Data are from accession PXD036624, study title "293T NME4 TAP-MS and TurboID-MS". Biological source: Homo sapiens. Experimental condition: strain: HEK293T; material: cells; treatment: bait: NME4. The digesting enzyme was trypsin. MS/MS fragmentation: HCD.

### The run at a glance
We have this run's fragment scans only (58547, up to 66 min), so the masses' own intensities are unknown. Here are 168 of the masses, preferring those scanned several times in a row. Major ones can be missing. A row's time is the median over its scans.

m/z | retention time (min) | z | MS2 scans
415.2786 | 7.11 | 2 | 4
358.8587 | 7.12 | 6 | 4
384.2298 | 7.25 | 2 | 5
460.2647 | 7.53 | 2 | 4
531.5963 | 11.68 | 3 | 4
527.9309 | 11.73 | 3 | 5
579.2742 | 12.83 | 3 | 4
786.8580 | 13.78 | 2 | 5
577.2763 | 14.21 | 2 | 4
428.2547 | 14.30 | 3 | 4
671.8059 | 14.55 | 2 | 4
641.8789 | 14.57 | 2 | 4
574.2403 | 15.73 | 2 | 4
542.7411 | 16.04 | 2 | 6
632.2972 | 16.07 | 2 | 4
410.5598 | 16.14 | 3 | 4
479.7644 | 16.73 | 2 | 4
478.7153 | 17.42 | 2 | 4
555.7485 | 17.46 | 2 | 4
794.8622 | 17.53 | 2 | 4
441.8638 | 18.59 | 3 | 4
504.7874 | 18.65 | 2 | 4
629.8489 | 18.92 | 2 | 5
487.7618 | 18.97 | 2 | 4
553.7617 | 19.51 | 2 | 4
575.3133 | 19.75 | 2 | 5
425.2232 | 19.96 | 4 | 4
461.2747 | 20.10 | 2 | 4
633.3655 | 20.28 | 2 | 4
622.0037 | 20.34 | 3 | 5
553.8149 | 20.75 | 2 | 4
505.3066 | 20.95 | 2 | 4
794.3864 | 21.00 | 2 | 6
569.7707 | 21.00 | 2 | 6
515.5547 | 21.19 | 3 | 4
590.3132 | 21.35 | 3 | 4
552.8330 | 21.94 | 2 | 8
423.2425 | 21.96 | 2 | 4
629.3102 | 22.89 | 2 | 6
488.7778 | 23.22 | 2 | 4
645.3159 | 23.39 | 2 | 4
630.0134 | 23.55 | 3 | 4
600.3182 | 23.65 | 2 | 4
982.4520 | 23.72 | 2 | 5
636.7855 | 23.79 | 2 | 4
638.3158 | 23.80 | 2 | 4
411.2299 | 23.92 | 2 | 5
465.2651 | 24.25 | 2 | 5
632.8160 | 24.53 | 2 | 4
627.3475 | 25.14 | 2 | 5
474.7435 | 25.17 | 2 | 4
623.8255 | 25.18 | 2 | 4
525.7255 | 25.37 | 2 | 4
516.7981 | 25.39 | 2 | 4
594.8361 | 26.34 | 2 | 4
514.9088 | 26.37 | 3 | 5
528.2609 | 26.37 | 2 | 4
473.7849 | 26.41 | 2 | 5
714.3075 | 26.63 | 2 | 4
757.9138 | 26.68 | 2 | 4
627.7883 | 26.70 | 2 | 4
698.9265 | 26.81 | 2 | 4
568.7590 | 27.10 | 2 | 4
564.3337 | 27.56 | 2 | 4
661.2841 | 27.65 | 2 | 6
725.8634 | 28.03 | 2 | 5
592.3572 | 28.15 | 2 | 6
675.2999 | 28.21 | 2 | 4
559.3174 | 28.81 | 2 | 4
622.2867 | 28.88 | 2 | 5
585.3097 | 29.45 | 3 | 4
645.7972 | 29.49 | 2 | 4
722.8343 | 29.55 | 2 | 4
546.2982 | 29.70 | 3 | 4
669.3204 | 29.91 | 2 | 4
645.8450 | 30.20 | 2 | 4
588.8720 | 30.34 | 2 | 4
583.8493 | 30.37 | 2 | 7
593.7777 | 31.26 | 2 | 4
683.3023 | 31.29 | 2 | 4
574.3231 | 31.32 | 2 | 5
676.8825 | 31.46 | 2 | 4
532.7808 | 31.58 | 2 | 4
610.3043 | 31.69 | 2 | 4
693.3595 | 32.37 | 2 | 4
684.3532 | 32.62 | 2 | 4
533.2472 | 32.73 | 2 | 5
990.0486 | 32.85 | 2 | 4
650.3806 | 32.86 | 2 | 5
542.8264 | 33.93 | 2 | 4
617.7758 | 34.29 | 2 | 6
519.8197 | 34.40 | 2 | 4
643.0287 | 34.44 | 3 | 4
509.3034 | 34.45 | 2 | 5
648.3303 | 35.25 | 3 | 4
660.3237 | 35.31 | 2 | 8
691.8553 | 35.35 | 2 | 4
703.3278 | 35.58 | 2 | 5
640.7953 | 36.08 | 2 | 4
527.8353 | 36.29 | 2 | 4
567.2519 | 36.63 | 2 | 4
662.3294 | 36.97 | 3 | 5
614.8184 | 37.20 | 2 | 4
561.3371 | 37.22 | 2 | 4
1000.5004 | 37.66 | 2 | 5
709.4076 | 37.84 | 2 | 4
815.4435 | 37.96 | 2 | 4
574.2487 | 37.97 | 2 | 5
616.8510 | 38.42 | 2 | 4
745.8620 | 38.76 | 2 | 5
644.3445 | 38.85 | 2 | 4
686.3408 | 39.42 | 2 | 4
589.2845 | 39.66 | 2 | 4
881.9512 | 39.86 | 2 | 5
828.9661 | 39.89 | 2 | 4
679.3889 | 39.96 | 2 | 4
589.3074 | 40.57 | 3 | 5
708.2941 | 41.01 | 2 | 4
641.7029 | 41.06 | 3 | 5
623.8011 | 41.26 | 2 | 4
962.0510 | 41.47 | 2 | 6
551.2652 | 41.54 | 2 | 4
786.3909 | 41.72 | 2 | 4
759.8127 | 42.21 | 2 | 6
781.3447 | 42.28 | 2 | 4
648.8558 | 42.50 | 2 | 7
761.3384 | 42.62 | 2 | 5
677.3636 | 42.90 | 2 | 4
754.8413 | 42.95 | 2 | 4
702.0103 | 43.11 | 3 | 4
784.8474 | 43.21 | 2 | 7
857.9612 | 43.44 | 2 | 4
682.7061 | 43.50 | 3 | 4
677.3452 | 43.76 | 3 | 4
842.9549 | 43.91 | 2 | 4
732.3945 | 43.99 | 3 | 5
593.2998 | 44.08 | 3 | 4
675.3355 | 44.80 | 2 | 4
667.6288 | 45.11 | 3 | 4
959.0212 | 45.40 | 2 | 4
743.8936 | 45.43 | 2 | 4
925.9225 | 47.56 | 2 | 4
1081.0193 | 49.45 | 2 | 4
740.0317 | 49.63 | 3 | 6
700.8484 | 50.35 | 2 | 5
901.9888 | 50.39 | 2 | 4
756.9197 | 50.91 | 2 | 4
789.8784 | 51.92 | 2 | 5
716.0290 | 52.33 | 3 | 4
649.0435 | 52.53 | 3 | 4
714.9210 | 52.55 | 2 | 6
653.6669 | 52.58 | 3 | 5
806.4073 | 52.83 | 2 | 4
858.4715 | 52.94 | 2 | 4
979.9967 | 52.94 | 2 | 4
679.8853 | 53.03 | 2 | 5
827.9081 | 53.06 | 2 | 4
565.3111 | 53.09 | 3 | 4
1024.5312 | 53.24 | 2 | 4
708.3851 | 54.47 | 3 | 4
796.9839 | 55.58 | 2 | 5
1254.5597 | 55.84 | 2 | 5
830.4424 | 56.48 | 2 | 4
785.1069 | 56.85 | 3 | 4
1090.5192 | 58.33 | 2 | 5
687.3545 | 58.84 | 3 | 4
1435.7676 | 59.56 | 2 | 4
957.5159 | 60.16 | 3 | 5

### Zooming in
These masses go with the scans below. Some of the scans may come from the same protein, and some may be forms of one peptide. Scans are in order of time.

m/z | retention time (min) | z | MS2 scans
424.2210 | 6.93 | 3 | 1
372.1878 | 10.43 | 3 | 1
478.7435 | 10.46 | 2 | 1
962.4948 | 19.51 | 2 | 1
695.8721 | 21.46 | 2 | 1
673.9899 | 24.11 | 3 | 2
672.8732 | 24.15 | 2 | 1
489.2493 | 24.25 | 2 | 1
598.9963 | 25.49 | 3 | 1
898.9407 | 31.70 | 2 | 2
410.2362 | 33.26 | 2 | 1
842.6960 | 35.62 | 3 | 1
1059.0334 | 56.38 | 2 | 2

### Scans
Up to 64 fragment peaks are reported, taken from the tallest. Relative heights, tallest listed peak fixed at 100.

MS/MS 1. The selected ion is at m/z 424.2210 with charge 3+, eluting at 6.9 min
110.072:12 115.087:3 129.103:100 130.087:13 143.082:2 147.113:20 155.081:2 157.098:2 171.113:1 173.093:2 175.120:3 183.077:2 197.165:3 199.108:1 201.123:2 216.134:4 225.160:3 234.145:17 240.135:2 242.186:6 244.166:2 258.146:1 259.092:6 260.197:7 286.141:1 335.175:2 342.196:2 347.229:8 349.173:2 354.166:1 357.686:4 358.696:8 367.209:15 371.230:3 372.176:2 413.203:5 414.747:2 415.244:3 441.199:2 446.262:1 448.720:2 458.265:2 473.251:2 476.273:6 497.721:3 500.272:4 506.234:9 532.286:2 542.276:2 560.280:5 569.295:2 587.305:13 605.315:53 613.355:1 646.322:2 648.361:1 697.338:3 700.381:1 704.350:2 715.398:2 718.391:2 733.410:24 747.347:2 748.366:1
Assignments: {"147.11": "y1 +K", "260.20": "y2 +I", "446.26": "y4 +AD", "473.25": "b5", "560.28": "b6 +S", "697.34": "b7 +H", "349.17": "b7++", "413.20": "b8++ +Q", "448.72": "b9++ +A", "506.23": "b10++ +D", "129.10": "y1-H2O", "130.09": "y1-NH3", "242.19": "y2-H2O", "497.72": "b10-NH3++", "532.29": "a6", "110.07": "imm. H"}
Best candidate: RSASASHQADIK - confident, 99%

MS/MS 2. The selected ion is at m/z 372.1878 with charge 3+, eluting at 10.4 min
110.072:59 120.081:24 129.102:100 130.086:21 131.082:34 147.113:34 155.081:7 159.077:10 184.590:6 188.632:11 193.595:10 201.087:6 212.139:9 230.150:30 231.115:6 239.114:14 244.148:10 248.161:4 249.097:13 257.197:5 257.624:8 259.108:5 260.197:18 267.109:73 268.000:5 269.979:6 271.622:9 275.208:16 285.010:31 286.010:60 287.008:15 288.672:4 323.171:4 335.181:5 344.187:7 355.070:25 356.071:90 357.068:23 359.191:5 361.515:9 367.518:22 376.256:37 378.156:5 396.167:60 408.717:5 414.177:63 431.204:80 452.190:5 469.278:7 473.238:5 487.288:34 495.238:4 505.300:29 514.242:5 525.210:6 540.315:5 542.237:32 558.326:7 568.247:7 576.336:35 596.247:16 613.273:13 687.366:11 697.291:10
Assignments: {"147.11": "y1 +K", "260.20": "y2 +I", "159.08": "b2 +SA", "129.10": "y1-H2O", "130.09": "y1-NH3", "131.08": "a2", "110.07": "imm. H"}
Best candidate: SASASHQADIK - probable, 90%

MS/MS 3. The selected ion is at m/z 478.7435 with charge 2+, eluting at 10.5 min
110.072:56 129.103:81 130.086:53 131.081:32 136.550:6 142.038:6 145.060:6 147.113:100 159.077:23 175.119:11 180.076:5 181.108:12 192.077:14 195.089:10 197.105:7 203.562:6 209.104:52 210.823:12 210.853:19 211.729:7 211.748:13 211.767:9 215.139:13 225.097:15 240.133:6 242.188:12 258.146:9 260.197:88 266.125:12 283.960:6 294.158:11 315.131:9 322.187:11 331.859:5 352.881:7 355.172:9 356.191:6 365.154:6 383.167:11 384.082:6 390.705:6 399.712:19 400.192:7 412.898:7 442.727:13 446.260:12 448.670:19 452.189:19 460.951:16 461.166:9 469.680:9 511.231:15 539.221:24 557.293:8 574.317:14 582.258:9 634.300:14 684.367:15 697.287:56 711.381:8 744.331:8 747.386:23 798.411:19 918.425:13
Relative to scan 2, the neutral mass is about 158.07 Da lighter. Recurring here: that scan's b2, y1 and y2.
Assignments: {"147.11": "y1 +K", "260.20": "y2 +I", "446.26": "y4 +AD", "574.32": "y5 +Q", "711.38": "y6 +H", "356.19": "y6++", "798.41": "y7 +S", "399.71": "y7++", "159.08": "b2 +SA", "383.17": "b4 +SH", "511.23": "b5 +Q", "582.26": "b6 +A", "697.29": "b7 +D", "129.10": "y1-H2O", "130.09": "y1-NH3", "242.19": "y2-H2O", "557.29": "y5-NH3", "390.71": "y7-H2O++", "365.15": "b4-H2O", "131.08": "a2", "355.17": "a4", "197.11": "int SH-CO", "225.10": "int SH", "266.13": "int HQ", "315.13": "int QAD", "452.19": "int HQAD", "110.07": "imm. H"}
Best candidate: SASHQADIK - confident, 99%

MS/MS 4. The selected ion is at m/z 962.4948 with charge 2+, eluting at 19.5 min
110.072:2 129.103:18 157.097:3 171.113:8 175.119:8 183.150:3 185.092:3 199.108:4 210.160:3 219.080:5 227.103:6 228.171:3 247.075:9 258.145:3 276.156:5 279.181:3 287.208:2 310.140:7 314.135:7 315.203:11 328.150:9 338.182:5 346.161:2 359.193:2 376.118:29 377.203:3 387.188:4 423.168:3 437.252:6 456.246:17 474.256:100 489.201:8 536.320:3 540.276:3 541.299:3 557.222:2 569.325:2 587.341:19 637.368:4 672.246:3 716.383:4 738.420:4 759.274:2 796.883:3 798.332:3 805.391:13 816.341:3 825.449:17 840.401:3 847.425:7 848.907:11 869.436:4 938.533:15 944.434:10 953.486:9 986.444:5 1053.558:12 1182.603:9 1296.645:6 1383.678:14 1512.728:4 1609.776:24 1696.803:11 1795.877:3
Assignments: {"175.12": "y1 +R", "338.18": "y2 +Y", "437.25": "y3 +V", "536.32": "y4 +V", "637.37": "y5 +T", "738.42": "y6 +T", "825.45": "y7 +S", "938.53": "y8 +I", "1053.56": "y9 +D", "1182.60": "y10 +E", "1296.65": "y11 +N", "1383.68": "y12 +S", "1512.73": "y13 +E", "1609.78": "y14 +P", "805.39": "y14++", "1696.80": "y15 +S", "848.91": "y15++", "1795.88": "y16 +V", "228.17": "b2 +KV", "315.20": "b3 +S", "541.30": "b5 +PE", "986.44": "b9", "796.88": "y14-NH3++", "840.40": "y15-NH3++", "210.16": "b2-H2O", "287.21": "a3", "953.49": "precursor-H2O++", "314.14": "int SPE", "557.22": "int PESNE", "672.25": "int PESNED"}
Best candidate: KVSPESNEDISTTVVYR - probable, 90%

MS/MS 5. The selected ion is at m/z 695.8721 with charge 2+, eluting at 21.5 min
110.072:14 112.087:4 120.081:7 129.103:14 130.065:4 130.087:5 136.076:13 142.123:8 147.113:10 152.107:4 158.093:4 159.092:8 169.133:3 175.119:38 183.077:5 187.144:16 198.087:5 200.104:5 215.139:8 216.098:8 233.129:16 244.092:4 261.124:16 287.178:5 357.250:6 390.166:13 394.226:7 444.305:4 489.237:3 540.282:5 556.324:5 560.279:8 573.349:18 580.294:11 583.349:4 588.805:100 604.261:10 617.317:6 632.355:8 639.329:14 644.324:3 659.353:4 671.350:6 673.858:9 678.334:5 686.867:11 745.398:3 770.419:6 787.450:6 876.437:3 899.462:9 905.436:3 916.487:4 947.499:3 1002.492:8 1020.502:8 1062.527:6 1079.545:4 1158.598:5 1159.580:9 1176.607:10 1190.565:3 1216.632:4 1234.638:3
Assignments: {"175.12": "y1 +R", "444.31": "y3 +LR", "573.35": "y4 +E", "787.45": "y6 +VD", "394.23": "y6++", "916.49": "y7 +E", "1079.55": "y8 +Y", "540.28": "y8++", "1176.61": "y9 +P", "588.81": "y9++", "639.33": "y10++ +T", "215.14": "b2 +LT", "1216.63": "b10", "158.09": "y1-NH3", "556.32": "y4-NH3", "671.35": "y5-NH3", "770.42": "y6-NH3", "899.46": "y7-NH3", "1062.53": "y8-NH3", "1158.60": "y9-H2O", "1159.58": "y9-NH3", "580.29": "y9-NH3++", "187.14": "a2", "686.87": "precursor-H2O++", "233.13": "int PY-CO", "261.12": "int PY", "390.17": "int PYE", "489.24": "int PYEV", "604.26": "int PYEVD", "112.09": "imm. R-NH3", "136.08": "imm. Y"}
Best candidate: LTPYEVDELRR - probable, 90%

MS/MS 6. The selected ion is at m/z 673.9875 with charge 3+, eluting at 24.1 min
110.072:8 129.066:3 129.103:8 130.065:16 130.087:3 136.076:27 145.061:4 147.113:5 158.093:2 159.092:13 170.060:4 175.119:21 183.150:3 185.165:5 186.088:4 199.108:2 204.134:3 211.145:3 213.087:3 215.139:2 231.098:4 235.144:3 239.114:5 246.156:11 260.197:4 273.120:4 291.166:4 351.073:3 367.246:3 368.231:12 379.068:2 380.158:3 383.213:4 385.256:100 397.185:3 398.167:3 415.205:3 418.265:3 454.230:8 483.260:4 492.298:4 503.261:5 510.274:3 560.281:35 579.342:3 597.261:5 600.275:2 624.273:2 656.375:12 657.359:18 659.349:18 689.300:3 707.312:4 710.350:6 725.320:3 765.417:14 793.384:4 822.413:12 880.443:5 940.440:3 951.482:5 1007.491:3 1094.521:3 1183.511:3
Assignments: {"147.11": "y1 +K", "204.13": "y2 +G", "291.17": "y3 +S", "454.23": "y4 +Y", "765.42": "y7 +PTI", "383.21": "y7++", "880.44": "y8 +D", "951.48": "y9 +A", "239.11": "b2 +TH", "597.26": "b6", "710.35": "b7 +I", "940.44": "b9 +TE", "129.10": "y1-H2O", "130.09": "y1-NH3", "793.38": "b8-H2O", "110.07": "imm. H", "136.08": "imm. Y"}
Best candidate: THSVN[+0.9840]GITEEADPTIYSGK - probable, 95%

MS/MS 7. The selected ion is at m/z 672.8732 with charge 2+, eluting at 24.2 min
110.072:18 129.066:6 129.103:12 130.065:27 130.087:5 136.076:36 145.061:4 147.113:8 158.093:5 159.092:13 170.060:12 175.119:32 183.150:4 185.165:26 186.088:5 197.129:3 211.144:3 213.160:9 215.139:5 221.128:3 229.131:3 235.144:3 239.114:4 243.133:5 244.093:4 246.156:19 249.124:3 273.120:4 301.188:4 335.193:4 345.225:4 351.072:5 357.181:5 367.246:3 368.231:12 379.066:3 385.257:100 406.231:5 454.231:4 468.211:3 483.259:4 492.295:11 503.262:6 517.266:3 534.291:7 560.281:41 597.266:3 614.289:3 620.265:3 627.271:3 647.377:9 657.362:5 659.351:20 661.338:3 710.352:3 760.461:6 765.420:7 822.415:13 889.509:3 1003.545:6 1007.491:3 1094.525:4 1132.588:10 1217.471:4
Assignments: {"147.11": "y1 +K", "335.19": "y3 +ST", "406.23": "y4 +A", "534.29": "y5 +Q", "647.38": "y6 +I", "760.46": "y7 +L", "889.51": "y8 +E", "1003.55": "y9 +N", "1132.59": "y10 +E", "213.16": "b2 +VI", "129.10": "y1-H2O", "130.09": "y1-NH3", "517.27": "y5-NH3", "185.17": "a2"}
Best candidate: VIENELIQASTK - confident, 99%

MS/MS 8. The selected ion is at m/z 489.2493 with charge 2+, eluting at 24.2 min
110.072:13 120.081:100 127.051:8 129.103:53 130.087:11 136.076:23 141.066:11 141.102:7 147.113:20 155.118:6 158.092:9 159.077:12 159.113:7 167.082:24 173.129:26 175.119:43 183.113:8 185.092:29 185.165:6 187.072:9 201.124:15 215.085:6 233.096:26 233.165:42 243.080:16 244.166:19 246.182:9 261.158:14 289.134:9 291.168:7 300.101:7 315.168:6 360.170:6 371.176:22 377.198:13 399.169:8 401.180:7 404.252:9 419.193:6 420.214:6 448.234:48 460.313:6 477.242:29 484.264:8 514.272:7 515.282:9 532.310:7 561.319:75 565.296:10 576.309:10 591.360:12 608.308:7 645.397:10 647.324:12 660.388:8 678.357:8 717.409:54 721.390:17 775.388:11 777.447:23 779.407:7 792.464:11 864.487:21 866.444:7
Assignments: {"175.12": "y1 +R", "377.20": "y3 +AM", "448.23": "y4 +A", "561.32": "y5 +I", "660.39": "y6 +V", "717.41": "y7 +G", "158.09": "y1-NH3", "289.13": "y2-NH3", "360.17": "y3-NH3", "243.08": "b2-H2O", "300.10": "b3-H2O", "399.17": "b4-H2O", "233.10": "a2"}
Best candidate: EMGVIAAMR - confident, 99%
Probable second peptide in the scan: GEFLQLGSK/2 at m/z 489.77, with y1 147.11, b2 187.07, y3 291.17, y4 404.25, y5 532.31, y6 645.40, y7 792.46

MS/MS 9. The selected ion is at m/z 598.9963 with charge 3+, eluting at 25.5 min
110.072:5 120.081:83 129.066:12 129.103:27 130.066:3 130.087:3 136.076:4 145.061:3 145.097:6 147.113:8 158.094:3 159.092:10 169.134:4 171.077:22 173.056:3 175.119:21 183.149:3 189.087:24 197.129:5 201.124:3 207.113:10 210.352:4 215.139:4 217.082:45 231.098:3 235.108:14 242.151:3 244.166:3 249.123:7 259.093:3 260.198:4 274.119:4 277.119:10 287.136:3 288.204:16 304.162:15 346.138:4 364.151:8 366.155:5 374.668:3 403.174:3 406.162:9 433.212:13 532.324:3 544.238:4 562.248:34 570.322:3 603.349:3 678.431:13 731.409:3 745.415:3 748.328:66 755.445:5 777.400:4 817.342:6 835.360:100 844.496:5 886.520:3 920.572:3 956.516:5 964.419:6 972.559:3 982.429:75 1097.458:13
Assignments: {"175.12": "y1 +R", "288.20": "y2 +I", "603.35": "y5 +LSD", "731.41": "y6 +Q", "844.50": "y7 +L", "972.56": "y8 +Q", "777.40": "y13++", "158.09": "y1-NH3", "110.07": "imm. H"}
Best candidate: LKDELSHQLQLSDIR - probable, 90%
Probable second peptide in the scan: TDFSWEEER/2 at m/z 599.75, with b2 217.08, y2 304.16, b3 364.15, y4 562.25, y5 748.33, y6 835.36, y7 982.43, y8 1097.46

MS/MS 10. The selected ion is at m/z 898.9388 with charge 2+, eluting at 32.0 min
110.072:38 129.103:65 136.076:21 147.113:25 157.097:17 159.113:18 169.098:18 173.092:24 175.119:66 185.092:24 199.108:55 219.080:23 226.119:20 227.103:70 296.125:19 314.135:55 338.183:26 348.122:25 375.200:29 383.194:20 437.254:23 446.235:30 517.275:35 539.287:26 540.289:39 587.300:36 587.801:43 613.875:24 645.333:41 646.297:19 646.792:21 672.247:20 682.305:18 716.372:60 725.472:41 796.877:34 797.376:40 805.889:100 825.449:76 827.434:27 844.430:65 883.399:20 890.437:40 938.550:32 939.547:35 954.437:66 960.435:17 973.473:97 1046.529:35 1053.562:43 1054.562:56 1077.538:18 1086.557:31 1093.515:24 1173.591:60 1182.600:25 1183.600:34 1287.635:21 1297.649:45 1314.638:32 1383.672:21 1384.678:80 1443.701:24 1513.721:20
Compared with scan 4, the neutral mass is about 127.11 Da lighter. The peaks in common include that scan's y1, y2, y3, y7, y8, y9 and y10.
Assignments: {"175.12": "y1 +R", "338.18": "y2 +Y", "437.25": "y3 +V", "825.45": "y7", "938.55": "y8 +I", "1053.56": "y9 +D", "1182.60": "y10 +E", "1297.65": "y11 +N[+0.9840]", "1384.68": "y12 +S", "1513.72": "y13 +E", "805.89": "y14++ +P", "796.88": "y14-H2O++", "797.38": "y14-NH3++", "169.10": "b2-H2O", "159.11": "a2", "890.44": "precursor-NH3++", "296.13": "int SPE-H2O", "314.14": "int SPE", "136.08": "imm. Y", "939.55": "y8 isotope", "1183.60": "y10 isotope"}
Best candidate: VSPESN[+0.9840]EDISTTVVYR - probable, 85% or something else - unlikely, 15%

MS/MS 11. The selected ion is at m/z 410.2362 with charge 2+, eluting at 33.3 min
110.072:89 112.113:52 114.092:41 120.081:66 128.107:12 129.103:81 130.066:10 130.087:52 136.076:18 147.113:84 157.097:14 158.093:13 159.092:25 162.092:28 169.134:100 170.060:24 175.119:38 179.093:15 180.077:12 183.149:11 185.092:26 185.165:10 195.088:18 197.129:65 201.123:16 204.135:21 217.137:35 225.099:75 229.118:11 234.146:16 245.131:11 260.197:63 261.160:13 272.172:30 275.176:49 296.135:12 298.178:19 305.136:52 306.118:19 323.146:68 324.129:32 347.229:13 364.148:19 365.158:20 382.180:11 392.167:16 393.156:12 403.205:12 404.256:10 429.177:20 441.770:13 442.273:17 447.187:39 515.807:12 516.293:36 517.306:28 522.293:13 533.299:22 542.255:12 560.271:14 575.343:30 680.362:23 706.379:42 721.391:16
Assignments: {"147.11": "y1 +K", "260.20": "y2 +L", "522.29": "y4 +FD", "680.36": "y6 +GT", "197.13": "b2 +[+26.0157]-IG", "298.18": "b3 +T", "560.27": "b5 +FD", "129.10": "y1-H2O", "130.09": "y1-NH3", "112.11": "a1", "169.13": "a2", "364.15": "int TFD", "120.08": "imm. F"}
Best candidate: [+26.0157]-IGTFDLK - likely, 75% or LMVELSK - unlikely, 5% or something else - unlikely, 20%

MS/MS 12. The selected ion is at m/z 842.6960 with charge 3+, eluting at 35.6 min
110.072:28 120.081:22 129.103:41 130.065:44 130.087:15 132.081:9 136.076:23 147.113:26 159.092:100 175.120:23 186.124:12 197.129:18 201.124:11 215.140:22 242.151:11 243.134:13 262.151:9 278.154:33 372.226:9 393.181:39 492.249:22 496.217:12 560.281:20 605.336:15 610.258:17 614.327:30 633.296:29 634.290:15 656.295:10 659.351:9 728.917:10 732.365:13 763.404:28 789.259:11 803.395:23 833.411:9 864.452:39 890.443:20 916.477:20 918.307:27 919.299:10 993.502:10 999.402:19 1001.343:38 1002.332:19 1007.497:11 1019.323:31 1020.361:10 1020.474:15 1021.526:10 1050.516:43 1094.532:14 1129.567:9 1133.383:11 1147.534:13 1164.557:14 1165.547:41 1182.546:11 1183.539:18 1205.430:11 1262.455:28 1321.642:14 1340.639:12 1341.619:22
Assignments: nothing assigned
Best candidate: unassigned

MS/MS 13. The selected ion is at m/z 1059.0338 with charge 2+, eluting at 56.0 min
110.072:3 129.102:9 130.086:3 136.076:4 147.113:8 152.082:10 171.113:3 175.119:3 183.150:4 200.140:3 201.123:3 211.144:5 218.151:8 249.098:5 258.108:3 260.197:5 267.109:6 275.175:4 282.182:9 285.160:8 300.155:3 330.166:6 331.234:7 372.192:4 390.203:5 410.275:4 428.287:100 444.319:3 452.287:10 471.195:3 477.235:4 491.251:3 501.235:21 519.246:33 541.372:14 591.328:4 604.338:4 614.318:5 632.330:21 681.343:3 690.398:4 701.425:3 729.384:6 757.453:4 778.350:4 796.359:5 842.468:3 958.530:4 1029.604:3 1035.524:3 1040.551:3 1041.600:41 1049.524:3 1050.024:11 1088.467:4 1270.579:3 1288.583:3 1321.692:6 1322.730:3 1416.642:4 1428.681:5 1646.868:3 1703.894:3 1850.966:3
Assignments: {"147.11": "y1 +K", "260.20": "y2 +L", "331.23": "y3 +A", "444.32": "y4 +L", "701.43": "y6 +QE", "1029.60": "y9 +SLQ", "1321.69": "y11 +YE", "1646.87": "y14 +PLD", "1703.89": "y15 +G", "1850.97": "y16 +F", "267.11": "b2 +[+42.0106]-HS", "471.20": "b4 +FG", "681.34": "b6 +PL", "796.36": "b7 +D", "1088.47": "b9 +YE", "1288.58": "b11 +SL", "1416.64": "b12 +Q", "129.10": "y1-H2O", "130.09": "y1-NH3", "249.10": "b2-H2O", "778.35": "b7-H2O", "1270.58": "b11-H2O", "152.08": "a1", "1050.02": "precursor-H2O++", "330.17": "int ESL", "110.07": "imm. H", "136.08": "imm. Y"}
Best candidate: [+42.0106]-HSFGPLDYESLQQELALK - probable, 85% or something else - unlikely, 15%

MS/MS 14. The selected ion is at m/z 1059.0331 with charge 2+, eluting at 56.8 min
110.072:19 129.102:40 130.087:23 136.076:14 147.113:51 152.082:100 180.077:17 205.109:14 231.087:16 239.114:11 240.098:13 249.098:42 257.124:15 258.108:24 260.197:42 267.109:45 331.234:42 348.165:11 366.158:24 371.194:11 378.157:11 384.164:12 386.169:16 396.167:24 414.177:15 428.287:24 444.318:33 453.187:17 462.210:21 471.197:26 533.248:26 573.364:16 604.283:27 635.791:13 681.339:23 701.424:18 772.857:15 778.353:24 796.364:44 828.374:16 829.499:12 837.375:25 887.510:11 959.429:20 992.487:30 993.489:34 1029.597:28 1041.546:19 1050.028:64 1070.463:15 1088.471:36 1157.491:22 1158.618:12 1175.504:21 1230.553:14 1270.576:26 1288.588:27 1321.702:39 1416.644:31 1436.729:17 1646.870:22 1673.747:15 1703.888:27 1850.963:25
Same precursor as scan 13. The peaks in common include that scan's y3, y4, y6, y9, y11, y14, y15 and y16.
Assignments: {"147.11": "y1 +K", "260.20": "y2 +L", "331.23": "y3 +A", "444.32": "y4 +L", "573.36": "y5 +E", "701.42": "y6 +Q", "1029.60": "y9 +SLQ", "1321.70": "y11 +YE", "1436.73": "y12 +D", "1646.87": "y14 +PL", "1703.89": "y15 +G", "1850.96": "y16 +F", "180.08": "b1 +[+42.0106]-H", "267.11": "b2 +S", "414.18": "b3 +F", "471.20": "b4 +G", "681.34": "b6 +PL", "796.36": "b7 +D", "959.43": "b8 +Y", "1088.47": "b9 +E", "1175.50": "b10 +S", "1288.59": "b11 +L", "1416.64": "b12 +Q", "772.86": "b13++ +Q", "1673.75": "b14 +E", "837.38": "b14++", "129.10": "y1-H2O", "130.09": "y1-NH3", "249.10": "b2-H2O", "396.17": "b3-H2O", "453.19": "b4-H2O", "778.35": "b7-H2O", "1070.46": "b9-H2O", "1157.49": "b10-H2O", "1270.58": "b11-H2O", "635.79": "b11-H2O++", "828.37": "b14-H2O++", "152.08": "a1", "239.11": "a2", "1050.03": "precursor-H2O++", "240.10": "int QE-H2O", "257.12": "int QQ", "258.11": "int QE", "371.19": "int QEL", "386.17": "int QQE", "110.07": "imm. H", "136.08": "imm. Y"}
Best candidate: [+42.0106]-HSFGPLDYESLQQELALK - likely, 70% or something else - unlikely, 30%

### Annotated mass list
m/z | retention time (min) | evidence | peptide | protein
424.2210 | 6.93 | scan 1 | RSASASHQADIK | LBR
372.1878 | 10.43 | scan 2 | SASASHQADIK | LBR
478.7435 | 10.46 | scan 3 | SASHQADIK | LBR
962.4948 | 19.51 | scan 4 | KVSPESNEDISTTVVYR | GLS
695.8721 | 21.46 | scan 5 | LTPYEVDELRR | DDX17
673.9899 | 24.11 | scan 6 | THSVN[+0.9840]GITEEADPTIYSGK | CSDE1
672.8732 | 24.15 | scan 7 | VIENELIQASTK | TCAIM
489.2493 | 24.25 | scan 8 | EMGVIAAMR | CSDE1
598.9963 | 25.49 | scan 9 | LKDELSHQLQLSDIR | TCAIM
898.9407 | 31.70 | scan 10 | VSPESN[+0.9840]EDISTTVVYR | GLS
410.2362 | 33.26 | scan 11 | [+26.0157]-IGTFDLK (uncertain) | LBR, if the peptide is right
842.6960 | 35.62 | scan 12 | not assigned | -
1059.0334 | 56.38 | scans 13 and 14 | [+42.0106]-HSFGPLDYESLQQELALK | GLS

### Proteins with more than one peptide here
- Scans 1, 2 and 3: 3 peptides of Delta(14)-sterol reductase LBR (LBR, Q14739). These scans cover residues 96-107 of its 615 residues. Scan 11 may belong here too.
- Scans 4, 10 and 13: 3 peptides of Isoform 3 of Glutaminase kidney isoform, mitochondrial (GLS, O94925-3). These scans cover residues 551-568 and 574-590 of its 598 residues. Scan 14 may belong here too.
- Scans 6 and 8: 2 peptides of Cold shock domain-containing protein E1 (CSDE1, O75534). These scans cover residues 349-357 and 582-600 of its 798 residues.
- Scans 7 and 9: 2 peptides of T-cell activation inhibitor, mitochondrial (TCAIM, Q8N3R3). These scans cover residues 218-232 and 420-431 of its 496 residues.